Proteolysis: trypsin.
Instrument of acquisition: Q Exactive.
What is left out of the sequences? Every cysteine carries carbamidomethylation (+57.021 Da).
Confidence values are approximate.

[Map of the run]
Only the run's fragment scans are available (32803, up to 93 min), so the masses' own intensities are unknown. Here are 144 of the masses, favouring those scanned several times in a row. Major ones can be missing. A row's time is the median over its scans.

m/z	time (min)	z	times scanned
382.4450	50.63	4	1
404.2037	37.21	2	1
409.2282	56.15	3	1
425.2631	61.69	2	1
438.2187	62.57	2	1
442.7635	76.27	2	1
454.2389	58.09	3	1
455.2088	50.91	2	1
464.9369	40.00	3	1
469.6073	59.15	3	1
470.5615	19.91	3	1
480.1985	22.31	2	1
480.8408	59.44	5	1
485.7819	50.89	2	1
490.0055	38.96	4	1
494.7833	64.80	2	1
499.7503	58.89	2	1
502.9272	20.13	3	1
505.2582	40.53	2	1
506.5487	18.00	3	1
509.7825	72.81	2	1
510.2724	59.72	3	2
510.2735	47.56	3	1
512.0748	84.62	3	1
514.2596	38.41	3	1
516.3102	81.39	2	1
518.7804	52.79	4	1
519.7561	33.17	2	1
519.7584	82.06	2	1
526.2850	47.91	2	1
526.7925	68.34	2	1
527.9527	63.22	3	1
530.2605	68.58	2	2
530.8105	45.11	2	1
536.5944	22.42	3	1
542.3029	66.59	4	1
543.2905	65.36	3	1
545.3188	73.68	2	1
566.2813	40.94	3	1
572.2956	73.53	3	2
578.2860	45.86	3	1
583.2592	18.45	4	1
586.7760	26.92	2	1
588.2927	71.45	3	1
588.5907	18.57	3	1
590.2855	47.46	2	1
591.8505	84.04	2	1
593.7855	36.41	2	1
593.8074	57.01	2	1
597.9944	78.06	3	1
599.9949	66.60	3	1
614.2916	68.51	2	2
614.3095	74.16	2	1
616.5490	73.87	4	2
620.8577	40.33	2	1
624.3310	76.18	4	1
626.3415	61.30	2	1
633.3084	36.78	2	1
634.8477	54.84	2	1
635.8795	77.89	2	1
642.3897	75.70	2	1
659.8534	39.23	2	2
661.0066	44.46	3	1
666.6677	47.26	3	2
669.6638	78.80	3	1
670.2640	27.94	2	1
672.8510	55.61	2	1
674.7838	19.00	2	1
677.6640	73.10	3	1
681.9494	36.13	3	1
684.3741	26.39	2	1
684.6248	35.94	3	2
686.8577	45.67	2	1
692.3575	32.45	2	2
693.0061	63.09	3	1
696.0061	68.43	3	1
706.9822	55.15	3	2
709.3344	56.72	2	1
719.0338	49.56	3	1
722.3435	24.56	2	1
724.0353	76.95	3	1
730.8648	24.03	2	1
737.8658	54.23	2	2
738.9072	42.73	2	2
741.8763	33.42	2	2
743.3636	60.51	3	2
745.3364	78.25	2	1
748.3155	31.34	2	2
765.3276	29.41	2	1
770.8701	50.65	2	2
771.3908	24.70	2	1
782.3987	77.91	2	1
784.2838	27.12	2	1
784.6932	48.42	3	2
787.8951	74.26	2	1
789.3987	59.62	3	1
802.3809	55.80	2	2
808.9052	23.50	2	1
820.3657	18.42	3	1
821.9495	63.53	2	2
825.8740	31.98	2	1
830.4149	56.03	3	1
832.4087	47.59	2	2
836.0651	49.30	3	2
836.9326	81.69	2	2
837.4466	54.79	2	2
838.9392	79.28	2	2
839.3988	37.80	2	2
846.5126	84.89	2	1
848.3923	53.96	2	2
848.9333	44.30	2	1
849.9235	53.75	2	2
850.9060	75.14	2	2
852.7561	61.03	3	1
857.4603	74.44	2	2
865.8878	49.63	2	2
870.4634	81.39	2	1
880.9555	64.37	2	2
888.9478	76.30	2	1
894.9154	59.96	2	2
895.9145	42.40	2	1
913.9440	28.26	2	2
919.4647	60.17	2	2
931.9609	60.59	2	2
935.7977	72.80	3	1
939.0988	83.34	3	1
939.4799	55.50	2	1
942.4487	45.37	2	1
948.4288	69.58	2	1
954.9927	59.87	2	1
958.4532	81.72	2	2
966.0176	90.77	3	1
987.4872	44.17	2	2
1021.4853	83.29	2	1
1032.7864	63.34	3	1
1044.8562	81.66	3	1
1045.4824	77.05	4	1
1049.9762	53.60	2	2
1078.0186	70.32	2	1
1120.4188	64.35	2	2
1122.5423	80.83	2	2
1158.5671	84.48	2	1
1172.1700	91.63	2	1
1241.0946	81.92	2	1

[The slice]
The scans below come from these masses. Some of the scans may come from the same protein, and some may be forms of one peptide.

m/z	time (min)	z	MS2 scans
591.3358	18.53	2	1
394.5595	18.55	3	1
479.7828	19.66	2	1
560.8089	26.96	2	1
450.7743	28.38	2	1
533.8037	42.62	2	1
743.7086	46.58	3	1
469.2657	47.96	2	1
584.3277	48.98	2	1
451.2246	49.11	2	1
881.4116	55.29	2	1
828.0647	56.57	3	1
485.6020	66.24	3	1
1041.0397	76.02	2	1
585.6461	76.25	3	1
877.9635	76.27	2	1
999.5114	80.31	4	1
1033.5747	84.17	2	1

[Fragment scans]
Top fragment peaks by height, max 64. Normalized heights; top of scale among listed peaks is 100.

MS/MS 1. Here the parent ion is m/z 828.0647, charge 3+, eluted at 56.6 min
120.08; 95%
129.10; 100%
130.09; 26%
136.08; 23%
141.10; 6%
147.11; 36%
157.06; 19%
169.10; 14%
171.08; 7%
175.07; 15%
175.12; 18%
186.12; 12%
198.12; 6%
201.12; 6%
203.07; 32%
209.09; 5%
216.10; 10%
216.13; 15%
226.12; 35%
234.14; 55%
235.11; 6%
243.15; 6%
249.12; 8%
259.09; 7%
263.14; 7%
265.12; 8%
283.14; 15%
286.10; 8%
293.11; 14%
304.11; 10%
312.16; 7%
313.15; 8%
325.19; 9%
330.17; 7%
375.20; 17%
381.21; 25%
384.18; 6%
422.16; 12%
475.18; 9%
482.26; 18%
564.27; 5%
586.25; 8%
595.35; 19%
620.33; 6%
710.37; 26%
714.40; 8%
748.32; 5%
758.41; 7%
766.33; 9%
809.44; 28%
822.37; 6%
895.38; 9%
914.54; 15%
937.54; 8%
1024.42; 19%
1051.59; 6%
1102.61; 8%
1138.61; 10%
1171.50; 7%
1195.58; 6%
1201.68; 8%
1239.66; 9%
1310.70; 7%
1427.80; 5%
Candidates, best first:
1. SDTNGKYEEFATSNKVDLTFSK selected as M+1 (secure, 99%)
Labelled peaks: 120.08 Imm-F, 129.10 y(1)-H2O, 130.09 y(1)-NH3, 136.08 Imm-Y, 147.11 y(1), 175.07 a(2), 186.12 int. GK, 203.07 b(2), 216.10 int. TN, 216.13 y(2)-H2O, 234.14 y(2), 235.11 int. FS, 243.15 int. NK, 249.12 int. TF, 259.09 int. EE, 265.12 int. YE-CO, 286.10 b(3)-H2O, 293.11 int. YE, 304.11 b(3), 381.21 y(3), 422.16 int. YEE, 475.18 b(5), 482.26 y(4), 586.25 b(10)++, 595.35 y(5), 620.33 y(11)++, 710.37 y(6), 748.32 b(7)-H2O, 766.33 b(7), 809.44 y(7), 895.38 b(8), 937.54 y(8), 1024.42 b(9), 1051.59 y(9), 1138.61 y(10), 1171.50 b(10), 1239.66 y(11), 1310.70 y(12)

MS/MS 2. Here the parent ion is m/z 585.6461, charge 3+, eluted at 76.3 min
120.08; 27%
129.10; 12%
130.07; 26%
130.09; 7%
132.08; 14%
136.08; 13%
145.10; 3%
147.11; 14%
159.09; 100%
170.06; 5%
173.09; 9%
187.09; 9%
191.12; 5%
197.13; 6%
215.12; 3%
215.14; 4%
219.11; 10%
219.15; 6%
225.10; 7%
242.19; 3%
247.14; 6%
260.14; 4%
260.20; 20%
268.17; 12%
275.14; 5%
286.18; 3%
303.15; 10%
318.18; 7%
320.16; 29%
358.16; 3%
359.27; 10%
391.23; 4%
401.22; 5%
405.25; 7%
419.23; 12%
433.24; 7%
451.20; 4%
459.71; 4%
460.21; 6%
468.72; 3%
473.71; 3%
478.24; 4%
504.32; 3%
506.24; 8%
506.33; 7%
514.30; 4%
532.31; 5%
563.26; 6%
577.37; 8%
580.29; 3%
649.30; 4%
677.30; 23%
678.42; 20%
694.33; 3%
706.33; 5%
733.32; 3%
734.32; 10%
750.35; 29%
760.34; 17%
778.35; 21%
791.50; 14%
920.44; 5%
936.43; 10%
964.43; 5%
Candidates, best first:
1. YRGEGNTWLTAFVLK (secure, 99%)
Labelled peaks: 120.08 Imm-F, 129.10 y(1)-H2O, 130.09 y(1)-NH3, 136.08 Imm-Y, 145.10 int. TA-CO, 147.11 y(1), 159.09 Imm-W, 173.09 int. TA, 191.12 int. AF-CO, 197.13 int. LT-H2O, 215.14 int. LT, 219.11 int. AF, 219.15 int. FV-CO, 242.19 y(2)-H2O, 247.14 int. FV, 260.20 y(2), 268.17 int. LTA-H2O, 286.18 int. LTA, 303.15 b(2)-NH3, 318.18 int. AFV, 320.16 int. TAF, 359.27 y(3), 401.22 int. TWL, 419.23 int. TAFV, 433.24 int. LTAF, 473.71 b(8)-H2O++, 478.24 a(4), 506.24 b(4), 506.33 y(4), 563.26 b(5), 577.37 y(5), 649.30 a(6), 677.30 b(6), 678.42 y(6), 750.35 a(7), 760.34 b(7)-H2O, 778.35 b(7), 791.50 y(7), 936.43 a(8), 964.43 b(8)

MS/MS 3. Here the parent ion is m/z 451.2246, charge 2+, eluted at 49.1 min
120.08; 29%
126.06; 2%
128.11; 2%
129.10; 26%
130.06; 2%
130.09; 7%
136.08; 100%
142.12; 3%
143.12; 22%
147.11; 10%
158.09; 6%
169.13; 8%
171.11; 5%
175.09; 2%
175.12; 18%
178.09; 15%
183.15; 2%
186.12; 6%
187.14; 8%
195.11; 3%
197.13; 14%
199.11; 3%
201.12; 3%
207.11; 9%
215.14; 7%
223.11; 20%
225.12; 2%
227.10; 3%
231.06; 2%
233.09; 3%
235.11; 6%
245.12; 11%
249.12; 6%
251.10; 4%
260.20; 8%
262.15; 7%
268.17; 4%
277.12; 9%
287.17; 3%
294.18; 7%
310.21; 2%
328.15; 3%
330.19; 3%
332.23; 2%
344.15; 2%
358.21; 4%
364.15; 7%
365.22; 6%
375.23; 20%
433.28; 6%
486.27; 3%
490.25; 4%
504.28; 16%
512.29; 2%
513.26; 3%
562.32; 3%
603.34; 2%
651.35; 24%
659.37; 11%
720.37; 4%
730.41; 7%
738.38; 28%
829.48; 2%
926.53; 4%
Candidates, best first:
1. YSFEISR (probable, 95%)
Labelled peaks: 120.08 Imm-F, 136.08 Imm-Y, 158.09 y(1)-NH3, 175.12 y(1), 201.12 int. IS, 207.11 int. SF-CO, 223.11 a(2), 233.09 b(2)-H2O, 235.11 int. SF, 245.12 y(2)-NH3, 249.12 int. FE-CO, 251.10 b(2), 262.15 y(2), 277.12 int. FE, 358.21 y(3)-NH3, 364.15 int. SFE, 375.23 y(3), 486.27 y(4)-H2O, 504.28 y(4), 651.35 y(5), 720.37 y(6)-H2O, 738.38 y(6)
Likely co-fragmented peptide: ITIPPVAPETGKK/3 at m/z 450.94, with 147.11 y(1), 215.14 b(2), 332.23 y(3), 433.28 y(4), 562.32 y(5), 659.37 y(6), 730.41 y(7), 829.48 y(8), 926.53 y(9)

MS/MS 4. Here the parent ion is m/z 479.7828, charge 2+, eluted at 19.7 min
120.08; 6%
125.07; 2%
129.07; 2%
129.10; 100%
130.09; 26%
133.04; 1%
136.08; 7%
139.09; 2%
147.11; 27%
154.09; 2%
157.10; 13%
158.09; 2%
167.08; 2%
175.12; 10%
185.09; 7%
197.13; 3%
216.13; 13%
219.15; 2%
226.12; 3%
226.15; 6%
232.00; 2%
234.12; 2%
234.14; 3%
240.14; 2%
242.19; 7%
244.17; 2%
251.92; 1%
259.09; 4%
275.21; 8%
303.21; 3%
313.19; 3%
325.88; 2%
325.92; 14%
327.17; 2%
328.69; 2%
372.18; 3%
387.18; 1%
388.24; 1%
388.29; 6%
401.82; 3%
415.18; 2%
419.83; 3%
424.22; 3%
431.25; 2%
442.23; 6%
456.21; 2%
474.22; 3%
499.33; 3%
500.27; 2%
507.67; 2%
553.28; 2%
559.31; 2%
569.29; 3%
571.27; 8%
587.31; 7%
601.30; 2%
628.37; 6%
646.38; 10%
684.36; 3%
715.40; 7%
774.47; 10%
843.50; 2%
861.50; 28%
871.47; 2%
Candidates, best first:
1. KSPEELKK (probable, 95%)
Labelled peaks: 129.10 y(1)-H2O, 130.09 y(1)-NH3, 147.11 y(1), 216.13 b(2), 275.21 y(2), 313.19 b(3), 372.18 int. EEL, 388.29 y(3), 424.22 b(4)-H2O, 442.23 b(4), 499.33 y(4)-H2O, 500.27 int. EELK, 571.27 b(5), 628.37 y(5)-H2O, 646.38 y(5), 684.36 b(6)

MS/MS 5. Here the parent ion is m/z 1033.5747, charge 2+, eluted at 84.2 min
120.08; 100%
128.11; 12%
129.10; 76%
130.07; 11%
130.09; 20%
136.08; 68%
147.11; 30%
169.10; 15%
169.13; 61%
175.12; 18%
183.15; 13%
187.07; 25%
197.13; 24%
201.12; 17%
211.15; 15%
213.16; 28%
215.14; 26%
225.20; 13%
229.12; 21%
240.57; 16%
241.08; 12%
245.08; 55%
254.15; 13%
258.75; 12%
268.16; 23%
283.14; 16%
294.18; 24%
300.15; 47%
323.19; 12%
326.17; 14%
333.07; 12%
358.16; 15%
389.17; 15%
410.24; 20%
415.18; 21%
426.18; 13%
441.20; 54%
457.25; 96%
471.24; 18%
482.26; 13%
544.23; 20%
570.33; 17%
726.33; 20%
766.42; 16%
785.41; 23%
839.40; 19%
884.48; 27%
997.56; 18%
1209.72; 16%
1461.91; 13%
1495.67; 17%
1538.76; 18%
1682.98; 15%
Candidates, best first:
1. DAIDELTVLVLVNTIYFK (secure, 99%)
Labelled peaks: 120.08 Imm-F, 129.10 y(1)-H2O, 130.09 y(1)-NH3, 136.08 Imm-Y, 147.11 y(1), 187.07 b(2), 197.13 int. LT-H2O, 201.12 int. TV, 213.16 int. VL, 215.14 int. LT, 229.12 int. ID, 245.08 int. DE, 294.18 y(2), 300.15 b(3), 358.16 int. IDE, 415.18 b(4), 457.25 y(3), 544.23 b(5), 570.33 y(4), 785.41 y(6), 839.40 b(8)-H2O, 884.48 y(7), 997.56 y(8), 1209.72 y(10)

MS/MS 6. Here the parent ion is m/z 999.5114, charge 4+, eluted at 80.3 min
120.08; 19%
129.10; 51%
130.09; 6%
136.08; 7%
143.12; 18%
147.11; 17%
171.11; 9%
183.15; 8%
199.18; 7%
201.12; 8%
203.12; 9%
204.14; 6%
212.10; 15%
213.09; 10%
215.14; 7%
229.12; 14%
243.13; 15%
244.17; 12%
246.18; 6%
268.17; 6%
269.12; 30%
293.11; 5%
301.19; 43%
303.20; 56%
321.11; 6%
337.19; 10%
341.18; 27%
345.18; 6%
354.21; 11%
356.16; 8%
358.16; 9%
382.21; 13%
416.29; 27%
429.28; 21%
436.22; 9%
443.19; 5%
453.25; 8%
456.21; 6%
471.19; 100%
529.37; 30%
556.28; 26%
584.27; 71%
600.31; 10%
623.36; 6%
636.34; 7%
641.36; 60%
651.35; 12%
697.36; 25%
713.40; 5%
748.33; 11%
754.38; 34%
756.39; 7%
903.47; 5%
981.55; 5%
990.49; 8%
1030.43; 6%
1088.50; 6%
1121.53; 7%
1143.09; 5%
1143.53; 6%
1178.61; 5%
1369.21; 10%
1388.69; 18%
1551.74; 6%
Candidates, best first:
1. GIDNGSEDLEILP(+15.99)NGLAFISAGLKYPGIMSFDPDKPGK selected as M+3 (favoured, 80%)
Labelled peaks: 120.08 Imm-F, 129.10 y(1)-H2O, 130.09 y(1)-NH3, 136.08 Imm-Y, 143.12 a(2), 147.11 y(1), 171.11 b(2), 204.14 y(2), 268.17 int. PGI, 301.19 y(3), 341.18 int. LP(+15.99)N, 358.16 int. EDL, 429.28 y(4), 456.21 int. DPDK, 623.36 y(6)-H2O, 641.36 y(6), 756.39 y(7), 990.49 y(9), 1030.43 b(10), 1121.53 y(10), 1388.69 y(13), 1551.74 y(14)

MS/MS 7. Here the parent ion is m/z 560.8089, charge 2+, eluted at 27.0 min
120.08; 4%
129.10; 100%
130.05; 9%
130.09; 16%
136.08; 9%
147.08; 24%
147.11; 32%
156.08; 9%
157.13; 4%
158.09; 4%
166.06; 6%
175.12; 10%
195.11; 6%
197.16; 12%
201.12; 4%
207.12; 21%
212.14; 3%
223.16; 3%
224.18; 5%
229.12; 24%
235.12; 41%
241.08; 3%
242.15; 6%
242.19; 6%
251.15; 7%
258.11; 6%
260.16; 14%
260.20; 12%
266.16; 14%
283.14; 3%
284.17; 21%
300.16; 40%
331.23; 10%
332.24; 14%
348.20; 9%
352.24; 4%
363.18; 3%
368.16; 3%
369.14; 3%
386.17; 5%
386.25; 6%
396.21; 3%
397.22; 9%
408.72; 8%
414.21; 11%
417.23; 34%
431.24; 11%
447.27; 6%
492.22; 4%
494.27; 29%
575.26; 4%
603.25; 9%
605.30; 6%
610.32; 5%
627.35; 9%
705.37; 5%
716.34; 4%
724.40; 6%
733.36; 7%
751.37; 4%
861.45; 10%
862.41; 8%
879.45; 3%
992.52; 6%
Candidates, best first:
1. KLQEQPHIQ (secure, 99%)
Labelled peaks: 130.05 y(1)-NH3, 147.08 y(1), 224.18 b(2)-H2O, 242.15 y(2)-H2O, 242.19 b(2), 260.16 y(2), 348.20 int. PHI, 352.24 b(3)-H2O, 363.18 int. QPH, 368.16 int. QEQ-H2O, 386.17 int. QEQ, 397.22 y(3), 431.24 b(7)++, 492.22 int. EQPH, 494.27 y(4), 605.30 y(5)-NH3, 610.32 b(5)-NH3, 627.35 b(5), 724.40 b(6), 733.36 y(6)-H2O, 751.37 y(6), 861.45 b(7), 862.41 y(7)-NH3, 879.45 y(7), 992.52 y(8)

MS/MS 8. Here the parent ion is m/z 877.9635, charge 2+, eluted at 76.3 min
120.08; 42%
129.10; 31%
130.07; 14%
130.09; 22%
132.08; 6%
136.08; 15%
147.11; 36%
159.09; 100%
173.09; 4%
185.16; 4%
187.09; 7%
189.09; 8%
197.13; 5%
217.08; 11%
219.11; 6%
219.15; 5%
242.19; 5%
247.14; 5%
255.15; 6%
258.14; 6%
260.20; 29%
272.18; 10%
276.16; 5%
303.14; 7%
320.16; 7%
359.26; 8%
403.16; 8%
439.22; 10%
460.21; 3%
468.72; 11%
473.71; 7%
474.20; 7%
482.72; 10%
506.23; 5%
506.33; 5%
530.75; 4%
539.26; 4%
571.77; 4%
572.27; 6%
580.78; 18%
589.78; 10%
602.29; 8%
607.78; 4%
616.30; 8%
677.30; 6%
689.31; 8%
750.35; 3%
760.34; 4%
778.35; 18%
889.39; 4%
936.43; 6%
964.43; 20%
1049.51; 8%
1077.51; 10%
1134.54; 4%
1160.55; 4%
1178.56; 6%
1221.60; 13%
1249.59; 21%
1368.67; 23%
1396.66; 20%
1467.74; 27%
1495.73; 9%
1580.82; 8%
Same neutral mass as scan 2, in a different charge state and at about the same time. Shared peaks include that scan's b(4), b(6), b(7), b(8), y(1), y(2), y(3) and y(4).
Candidates, best first:
1. YRGEGNTWLTAFVLK (secure, 99%)
Labelled peaks: 120.08 Imm-F, 129.10 y(1)-H2O, 130.09 y(1)-NH3, 136.08 Imm-Y, 147.11 y(1), 159.09 Imm-W, 173.09 int. TA, 219.11 int. AF, 219.15 int. FV-CO, 242.19 y(2)-H2O, 247.14 int. FV, 260.20 y(2), 303.14 b(2)-NH3, 359.26 y(3), 473.71 b(8)-H2O++, 474.20 b(8)-NH3++, 482.72 b(8)++, 506.23 b(4), 506.33 y(4), 530.75 b(9)-NH3++, 539.26 b(9)++, 580.78 b(10)-H2O++, 589.78 b(10)++, 616.30 b(11)-H2O++, 677.30 b(6), 750.35 a(7), 760.34 b(7)-H2O, 778.35 b(7), 936.43 a(8), 964.43 b(8), 1049.51 a(9), 1077.51 b(9), 1160.55 b(10)-H2O, 1178.56 b(10), 1221.60 a(11), 1249.59 b(11), 1368.67 a(12), 1396.66 b(12), 1467.74 a(13), 1495.73 b(13)
Likely co-fragmented peptide: SEWLDSFAESYYEK/2 at m/z 877.38, with 217.08 b(2), 276.16 y(2), 403.16 b(3), 439.22 y(3), 689.31 y(5), 889.39 y(7)

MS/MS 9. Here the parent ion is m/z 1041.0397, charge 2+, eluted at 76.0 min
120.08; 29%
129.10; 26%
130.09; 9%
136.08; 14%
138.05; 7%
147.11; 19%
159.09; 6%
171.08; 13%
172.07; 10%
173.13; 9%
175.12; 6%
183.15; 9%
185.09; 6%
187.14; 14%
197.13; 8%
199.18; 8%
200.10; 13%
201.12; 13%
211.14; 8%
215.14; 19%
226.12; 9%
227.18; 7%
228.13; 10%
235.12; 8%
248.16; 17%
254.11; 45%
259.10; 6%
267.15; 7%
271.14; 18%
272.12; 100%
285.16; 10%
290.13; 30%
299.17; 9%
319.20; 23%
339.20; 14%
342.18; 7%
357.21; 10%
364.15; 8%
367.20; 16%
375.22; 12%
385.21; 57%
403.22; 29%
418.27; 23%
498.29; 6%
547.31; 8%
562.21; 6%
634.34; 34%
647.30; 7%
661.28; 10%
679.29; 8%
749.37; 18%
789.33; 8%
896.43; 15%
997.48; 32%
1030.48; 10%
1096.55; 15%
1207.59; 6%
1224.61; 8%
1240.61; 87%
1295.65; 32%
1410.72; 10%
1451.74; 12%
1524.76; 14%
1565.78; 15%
Candidates, best first:
1. STTLINGVAQVTFDSEVATK (secure, 99%)
Labelled peaks: 120.08 Imm-F, 129.10 y(1)-H2O, 130.09 y(1)-NH3, 147.11 y(1), 171.08 b(2)-H2O, 172.07 int. NG, 173.13 int. VT-CO, 187.14 int. TL-CO, 197.13 int. TL-H2O, 199.18 int. LI-CO, 200.10 int. AQ, 201.12 int. VT, 215.14 int. TL, 227.18 int. LI, 228.13 int. IN, 248.16 y(2), 271.14 int. NGV, 272.12 b(3)-H2O, 285.16 int. ING, 290.13 b(3), 299.17 int. VAQ, 319.20 y(3), 342.18 int. NGVA, 364.15 int. TFD, 375.22 a(4), 385.21 b(4)-H2O, 403.22 b(4), 418.27 y(4), 498.29 b(5)-H2O, 547.31 y(5), 634.34 y(6), 749.37 y(7), 896.43 y(8), 997.48 y(9), 1096.55 y(10), 1207.59 y(11)-NH3, 1224.61 y(11), 1295.65 y(12), 1451.74 y(14), 1565.78 y(15)

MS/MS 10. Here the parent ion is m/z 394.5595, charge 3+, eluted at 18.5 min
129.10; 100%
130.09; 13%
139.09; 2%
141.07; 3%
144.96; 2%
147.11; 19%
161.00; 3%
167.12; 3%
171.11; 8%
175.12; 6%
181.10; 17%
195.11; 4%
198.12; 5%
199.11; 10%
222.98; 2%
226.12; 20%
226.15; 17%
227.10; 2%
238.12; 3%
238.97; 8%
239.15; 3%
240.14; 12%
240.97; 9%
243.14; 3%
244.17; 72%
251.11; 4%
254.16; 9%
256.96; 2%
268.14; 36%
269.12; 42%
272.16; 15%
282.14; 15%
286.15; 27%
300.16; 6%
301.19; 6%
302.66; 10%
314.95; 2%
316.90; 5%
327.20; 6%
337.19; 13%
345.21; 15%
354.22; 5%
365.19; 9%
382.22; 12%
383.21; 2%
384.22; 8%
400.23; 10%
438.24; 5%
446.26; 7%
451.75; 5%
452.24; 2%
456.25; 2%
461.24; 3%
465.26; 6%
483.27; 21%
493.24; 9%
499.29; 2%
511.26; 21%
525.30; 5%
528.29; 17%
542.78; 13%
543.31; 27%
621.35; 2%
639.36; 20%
Candidates, best first:
1. ERPQKPTTPK (secure, 99%)
Labelled peaks: 129.10 y(1)-H2O, 130.09 y(1)-NH3, 147.11 y(1), 171.11 int. PT-CO, 181.10 int. PT-H2O, 198.12 int. PQ-CO, 199.11 int. PT, 226.12 int. PQ, 226.15 y(2)-H2O, 244.17 y(2), 254.16 int. RP, 268.14 b(2)-H2O, 269.12 b(2)-NH3, 272.16 y(5)++, 282.14 int. PTT-H2O, 286.15 b(2), 300.16 int. PTT, 327.20 y(3)-H2O, 345.21 y(3), 354.22 int. PQK, 365.19 b(3)-H2O, 382.22 int. RPQ, 383.21 b(3), 446.26 y(4), 461.24 b(8)-NH3++, 483.27 a(4), 511.26 b(4), 525.30 y(5)-H2O, 543.31 y(5), 621.35 b(5)-H2O, 639.36 b(5)

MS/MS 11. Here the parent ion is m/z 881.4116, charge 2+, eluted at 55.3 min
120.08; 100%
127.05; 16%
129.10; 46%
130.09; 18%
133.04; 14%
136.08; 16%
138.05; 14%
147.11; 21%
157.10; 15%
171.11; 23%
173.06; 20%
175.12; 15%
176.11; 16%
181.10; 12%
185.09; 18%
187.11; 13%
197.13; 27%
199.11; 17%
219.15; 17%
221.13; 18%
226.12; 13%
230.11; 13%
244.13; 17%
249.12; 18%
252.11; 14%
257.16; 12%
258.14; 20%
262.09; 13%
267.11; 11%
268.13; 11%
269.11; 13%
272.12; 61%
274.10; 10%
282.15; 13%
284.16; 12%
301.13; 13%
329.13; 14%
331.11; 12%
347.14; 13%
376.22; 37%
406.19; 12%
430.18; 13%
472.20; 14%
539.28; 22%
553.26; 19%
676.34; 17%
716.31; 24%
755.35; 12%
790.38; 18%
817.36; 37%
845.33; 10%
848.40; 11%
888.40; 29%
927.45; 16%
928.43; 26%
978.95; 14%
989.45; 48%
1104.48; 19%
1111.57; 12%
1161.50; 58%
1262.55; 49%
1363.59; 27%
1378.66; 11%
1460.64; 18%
Candidates, best first:
1. ITSPTTGDTATYFCAR (favoured, 75%)
Labelled peaks: 120.08 Imm-F, 133.04 Imm-C(cam), 136.08 Imm-Y, 157.10 int. SP-CO, 171.11 int. PT-CO, 173.06 int. GD, 175.12 y(1), 181.10 int. PT-H2O, 185.09 int. SP, 197.13 b(2)-H2O, 199.11 int. PT, 274.10 int. TGD, 284.16 b(3)-H2O, 406.19 y(3), 472.20 int. PTTGD, 553.26 y(4), 716.31 y(5), 755.35 b(8)-H2O, 817.36 y(6), 888.40 y(7), 927.45 b(10)-H2O, 989.45 y(8), 1104.48 y(9), 1161.50 y(10), 1262.55 y(11), 1363.59 y(12), 1460.64 y(13)

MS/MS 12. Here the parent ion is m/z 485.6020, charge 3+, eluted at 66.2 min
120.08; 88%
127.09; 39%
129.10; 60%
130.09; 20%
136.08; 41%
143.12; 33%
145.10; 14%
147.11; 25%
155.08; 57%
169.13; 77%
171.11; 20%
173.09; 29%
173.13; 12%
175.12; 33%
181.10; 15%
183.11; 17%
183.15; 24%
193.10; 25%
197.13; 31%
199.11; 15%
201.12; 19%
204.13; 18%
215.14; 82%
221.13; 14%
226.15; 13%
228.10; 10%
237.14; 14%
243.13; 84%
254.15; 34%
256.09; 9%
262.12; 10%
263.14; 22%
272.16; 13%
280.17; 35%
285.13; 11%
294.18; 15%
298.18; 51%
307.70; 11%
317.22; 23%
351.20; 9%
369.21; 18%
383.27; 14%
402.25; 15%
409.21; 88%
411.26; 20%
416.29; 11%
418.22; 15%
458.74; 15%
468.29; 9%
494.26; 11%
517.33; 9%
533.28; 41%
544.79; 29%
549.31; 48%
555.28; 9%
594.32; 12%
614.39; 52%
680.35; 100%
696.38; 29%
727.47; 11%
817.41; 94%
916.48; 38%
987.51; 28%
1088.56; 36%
Candidates, best first:
1. LGPVTAVHFNRPF (secure, 99%)
Labelled peaks: 120.08 Imm-F, 143.12 a(2), 171.11 b(2), 254.15 int. GPV, 263.14 y(2), 272.16 int. VTA, 280.17 int. PVT-H2O, 298.18 int. PVT, 369.21 int. PVTA, 409.21 y(6)++, 418.22 int. FNR, 458.74 y(7)++, 468.29 b(5), 494.26 y(8)++, 533.28 y(4), 544.79 y(9)++, 555.28 int. HFNR, 594.32 y(10)++, 680.35 y(5), 817.41 y(6), 916.48 y(7), 987.51 y(8), 1088.56 y(9)

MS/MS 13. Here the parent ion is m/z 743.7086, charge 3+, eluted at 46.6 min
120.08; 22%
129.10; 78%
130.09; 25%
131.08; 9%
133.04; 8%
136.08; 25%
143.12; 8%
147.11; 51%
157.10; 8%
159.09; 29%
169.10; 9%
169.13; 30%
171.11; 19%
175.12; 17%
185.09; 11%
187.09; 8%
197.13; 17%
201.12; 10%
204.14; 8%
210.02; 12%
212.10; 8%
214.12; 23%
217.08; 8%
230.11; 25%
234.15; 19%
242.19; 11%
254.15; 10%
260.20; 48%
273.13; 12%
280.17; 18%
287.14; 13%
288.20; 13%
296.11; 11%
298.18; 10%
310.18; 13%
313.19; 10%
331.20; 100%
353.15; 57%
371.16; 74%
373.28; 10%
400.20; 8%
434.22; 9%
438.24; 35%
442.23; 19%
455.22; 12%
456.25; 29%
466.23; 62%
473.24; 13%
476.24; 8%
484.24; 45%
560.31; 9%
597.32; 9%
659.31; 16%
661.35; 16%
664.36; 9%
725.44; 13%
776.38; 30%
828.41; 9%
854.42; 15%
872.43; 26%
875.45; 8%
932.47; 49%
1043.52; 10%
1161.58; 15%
Candidates, best first:
1. VNWKADGTPVTQGVDTTQPSK (secure, 99%)
Labelled peaks: 129.10 y(1)-H2O, 130.09 y(1)-NH3, 147.11 y(1), 157.10 y(3)-H2O++, 159.09 Imm-W, 214.12 b(2), 234.15 y(2), 280.17 int. TPV-H2O, 287.14 int. TQG, 298.18 int. TPV, 313.19 y(3)-H2O, 331.20 y(3), 371.16 int. DGTP, 400.20 b(3), 442.23 y(4)-NH3, 476.24 b(9)-H2O++, 560.31 y(5), 661.35 y(6), 776.38 y(7), 854.42 b(8)-H2O, 872.43 b(8), 875.45 y(8), 932.47 y(9), 1161.58 y(11)

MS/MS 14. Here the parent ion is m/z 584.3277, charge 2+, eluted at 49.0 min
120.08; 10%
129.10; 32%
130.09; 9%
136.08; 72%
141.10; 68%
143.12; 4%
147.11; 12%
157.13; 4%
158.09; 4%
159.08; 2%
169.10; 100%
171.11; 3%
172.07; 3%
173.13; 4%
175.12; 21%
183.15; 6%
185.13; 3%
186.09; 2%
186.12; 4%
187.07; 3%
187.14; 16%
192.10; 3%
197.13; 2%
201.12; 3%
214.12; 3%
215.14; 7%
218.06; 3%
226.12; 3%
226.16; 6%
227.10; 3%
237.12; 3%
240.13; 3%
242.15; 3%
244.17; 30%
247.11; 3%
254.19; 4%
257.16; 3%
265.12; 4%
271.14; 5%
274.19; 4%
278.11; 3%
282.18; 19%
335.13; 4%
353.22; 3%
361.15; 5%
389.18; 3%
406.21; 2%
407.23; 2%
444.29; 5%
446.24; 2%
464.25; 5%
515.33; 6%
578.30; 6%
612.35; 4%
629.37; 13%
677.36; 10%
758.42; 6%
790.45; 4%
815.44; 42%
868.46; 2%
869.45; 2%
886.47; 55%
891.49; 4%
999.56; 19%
Candidates, best first:
1. (+26.02)-AAIAGENAGLVR (probable, 85%)
Labelled peaks: 141.10 a(2), 143.12 int. GL-CO, 157.13 int. AI-CO, 158.09 y(1)-NH3, 159.08 int. GE-CO, 169.10 b(2), 171.11 int. GL, 175.12 y(1), 185.13 int. AI, 186.09 int. NA, 187.07 int. GE, 242.15 int. IAG, 254.19 a(3), 257.16 y(2)-NH3, 274.19 y(2), 282.18 b(3), 353.22 b(4), 444.29 y(4), 515.33 y(5), 612.35 y(6)-NH3, 629.37 y(6), 758.42 y(7), 815.44 y(8), 868.46 y(9)-H2O, 869.45 y(9)-NH3, 886.47 y(9), 999.56 y(10)

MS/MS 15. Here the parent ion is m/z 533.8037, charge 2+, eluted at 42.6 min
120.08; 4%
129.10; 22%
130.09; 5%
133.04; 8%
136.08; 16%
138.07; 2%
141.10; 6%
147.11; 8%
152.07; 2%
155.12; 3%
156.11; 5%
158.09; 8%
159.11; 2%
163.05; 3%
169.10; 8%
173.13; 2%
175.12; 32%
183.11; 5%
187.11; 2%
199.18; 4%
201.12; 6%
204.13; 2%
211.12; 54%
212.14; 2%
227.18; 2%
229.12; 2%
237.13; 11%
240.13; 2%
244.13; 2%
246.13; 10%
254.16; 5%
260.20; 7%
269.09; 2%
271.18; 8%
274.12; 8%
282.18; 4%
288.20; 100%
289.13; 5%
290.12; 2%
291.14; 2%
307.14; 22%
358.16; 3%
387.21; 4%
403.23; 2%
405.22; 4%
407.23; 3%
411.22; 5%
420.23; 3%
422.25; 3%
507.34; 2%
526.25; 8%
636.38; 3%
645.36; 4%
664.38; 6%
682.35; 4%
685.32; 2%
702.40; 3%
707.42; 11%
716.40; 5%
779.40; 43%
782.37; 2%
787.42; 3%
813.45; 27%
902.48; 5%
Candidates, best first:
1. (+26.02)-ARPALEDLR (probable, 85%)
Labelled peaks: 141.10 int. PA-CO, 158.09 y(1)-NH3, 169.10 int. PA, 175.12 y(1), 201.12 int. DL-CO, 229.12 int. DL, 237.13 b(2)-NH3, 254.16 b(2), 271.18 y(2)-NH3, 282.18 int. PAL, 288.20 y(2), 358.16 int. LED, 403.23 y(3), 405.22 b(4)-NH3, 407.23 y(7)++, 411.22 int. PALE, 422.25 b(4), 526.25 int. PALED, 636.38 a(6), 645.36 y(5), 664.38 b(6), 716.40 y(6), 779.40 b(7), 813.45 y(7)

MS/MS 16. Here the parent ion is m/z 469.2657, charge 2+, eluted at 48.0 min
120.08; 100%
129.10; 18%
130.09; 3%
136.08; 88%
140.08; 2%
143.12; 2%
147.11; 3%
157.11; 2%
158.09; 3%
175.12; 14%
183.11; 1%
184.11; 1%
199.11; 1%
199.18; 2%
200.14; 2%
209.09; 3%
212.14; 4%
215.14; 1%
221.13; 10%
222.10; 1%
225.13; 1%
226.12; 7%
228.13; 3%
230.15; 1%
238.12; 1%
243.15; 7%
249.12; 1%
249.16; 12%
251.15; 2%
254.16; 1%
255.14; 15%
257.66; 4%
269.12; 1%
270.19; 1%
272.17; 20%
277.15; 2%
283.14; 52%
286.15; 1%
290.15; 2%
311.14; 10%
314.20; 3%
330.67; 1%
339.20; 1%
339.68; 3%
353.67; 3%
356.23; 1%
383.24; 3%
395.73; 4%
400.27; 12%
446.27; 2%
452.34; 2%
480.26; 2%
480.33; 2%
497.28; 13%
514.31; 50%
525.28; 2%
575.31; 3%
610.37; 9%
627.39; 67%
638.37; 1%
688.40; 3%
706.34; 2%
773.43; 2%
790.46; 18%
Candidates, best first:
1. FYINKPR (secure, 99%)
Labelled peaks: 120.08 Imm-F, 136.08 Imm-Y, 157.11 y(1)-H2O, 158.09 y(1)-NH3, 175.12 y(1), 200.14 int. IN-CO, 228.13 int. IN, 243.15 int. NK, 249.16 int. YI-CO, 254.16 y(2)-H2O, 255.14 y(2)-NH3, 257.66 y(4)++, 272.17 y(2), 277.15 int. YI, 283.14 a(2), 311.14 b(2), 314.20 y(5)++, 356.23 int. INK, 383.24 y(3)-NH3, 395.73 y(6)++, 400.27 y(3), 497.28 y(4)-NH3, 514.31 y(4), 610.37 y(5)-NH3, 627.39 y(5), 773.43 y(6)-NH3, 790.46 y(6)

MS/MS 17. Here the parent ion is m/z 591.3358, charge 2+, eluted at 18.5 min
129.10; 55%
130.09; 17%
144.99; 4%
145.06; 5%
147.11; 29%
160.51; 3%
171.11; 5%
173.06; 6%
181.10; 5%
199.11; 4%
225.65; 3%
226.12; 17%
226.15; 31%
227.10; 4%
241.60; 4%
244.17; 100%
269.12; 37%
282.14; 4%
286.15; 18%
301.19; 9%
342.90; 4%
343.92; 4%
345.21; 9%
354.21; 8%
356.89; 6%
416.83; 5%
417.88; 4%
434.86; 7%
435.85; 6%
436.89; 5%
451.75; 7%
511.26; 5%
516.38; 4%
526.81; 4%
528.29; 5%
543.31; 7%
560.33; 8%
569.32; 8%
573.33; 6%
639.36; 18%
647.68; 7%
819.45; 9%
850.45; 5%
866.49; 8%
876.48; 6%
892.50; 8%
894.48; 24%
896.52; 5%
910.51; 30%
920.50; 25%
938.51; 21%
The same neutral mass as scan 10, at another charge and at about the same time. The peaks in common include scan 10's b(2), b(4), b(5), y(1), y(2), y(3) and y(5).
Candidates, best first:
1. ERPQKPTTPK (secure, 99%)
Labelled peaks: 129.10 y(1)-H2O, 130.09 y(1)-NH3, 147.11 y(1), 171.11 int. PT-CO, 181.10 int. PT-H2O, 199.11 int. PT, 226.12 int. PQ, 226.15 y(2)-H2O, 244.17 y(2), 269.12 b(2)-NH3, 286.15 b(2), 345.21 y(3), 354.21 int. PQK, 511.26 b(4), 526.81 y(9)++, 543.31 y(5), 639.36 b(5), 819.45 b(7)-H2O, 896.52 y(8), 910.51 a(8), 920.50 b(8)-H2O, 938.51 b(8)

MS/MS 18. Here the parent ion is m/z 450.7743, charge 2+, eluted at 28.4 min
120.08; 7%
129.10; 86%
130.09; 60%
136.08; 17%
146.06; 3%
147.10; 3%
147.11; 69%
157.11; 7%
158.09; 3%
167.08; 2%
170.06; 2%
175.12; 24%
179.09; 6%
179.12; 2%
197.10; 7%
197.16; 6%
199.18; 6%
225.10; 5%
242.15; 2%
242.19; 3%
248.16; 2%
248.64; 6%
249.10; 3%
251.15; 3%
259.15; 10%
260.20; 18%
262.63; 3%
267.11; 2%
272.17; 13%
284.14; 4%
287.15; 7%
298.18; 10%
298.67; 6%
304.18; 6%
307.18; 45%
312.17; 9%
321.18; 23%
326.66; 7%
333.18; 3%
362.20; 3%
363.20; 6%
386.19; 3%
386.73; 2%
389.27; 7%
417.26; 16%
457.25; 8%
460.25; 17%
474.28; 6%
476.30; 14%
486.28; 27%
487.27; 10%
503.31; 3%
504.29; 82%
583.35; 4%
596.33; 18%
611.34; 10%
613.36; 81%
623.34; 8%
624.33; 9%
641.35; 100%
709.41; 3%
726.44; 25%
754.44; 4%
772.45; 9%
Candidates, best first:
1. RFISHIK (secure, 99%)
Labelled peaks: 120.08 Imm-F, 129.10 y(1)-H2O, 130.09 y(1)-NH3, 147.11 y(1), 197.10 int. SH-CO, 225.10 int. SH, 242.19 y(2)-H2O, 251.15 int. HI, 260.20 y(2), 287.15 b(2)-NH3, 304.18 b(2), 312.17 b(5)-H2O++, 321.18 b(5)++, 389.27 a(3), 417.26 b(3), 476.30 a(4), 486.28 b(4)-H2O, 487.27 b(4)-NH3, 504.29 b(4), 613.36 a(5), 623.34 b(5)-H2O, 624.33 b(5)-NH3, 641.35 b(5), 726.44 a(6), 754.44 b(6)

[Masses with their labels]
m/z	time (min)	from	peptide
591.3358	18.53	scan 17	ERPQKPTTPK
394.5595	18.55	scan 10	ERPQKPTTPK
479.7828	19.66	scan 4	KSPEELKK
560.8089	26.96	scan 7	KLQEQPHIQ
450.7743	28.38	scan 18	RFISHIK
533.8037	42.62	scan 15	(+26.02)-ARPALEDLR
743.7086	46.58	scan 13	VNWKADGTPVTQGVDTTQPSK
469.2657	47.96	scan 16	FYINKPR
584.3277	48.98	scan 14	(+26.02)-AAIAGENAGLVR
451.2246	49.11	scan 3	YSFEISR
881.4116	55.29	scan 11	ITSPTTGDTATYFCAR (uncertain)
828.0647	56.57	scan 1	SDTNGKYEEFATSNKVDLTFSK selected as M+1
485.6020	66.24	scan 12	LGPVTAVHFNRPF
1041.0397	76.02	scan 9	STTLINGVAQVTFDSEVATK
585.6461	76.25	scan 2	YRGEGNTWLTAFVLK
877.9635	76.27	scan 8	YRGEGNTWLTAFVLK
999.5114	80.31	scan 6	GIDNGSEDLEILP(+15.99)NGLAFISAGLKYPGIMSFDPDKPGK selected as M+3 (uncertain)
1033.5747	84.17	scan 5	DAIDELTVLVLVNTIYFK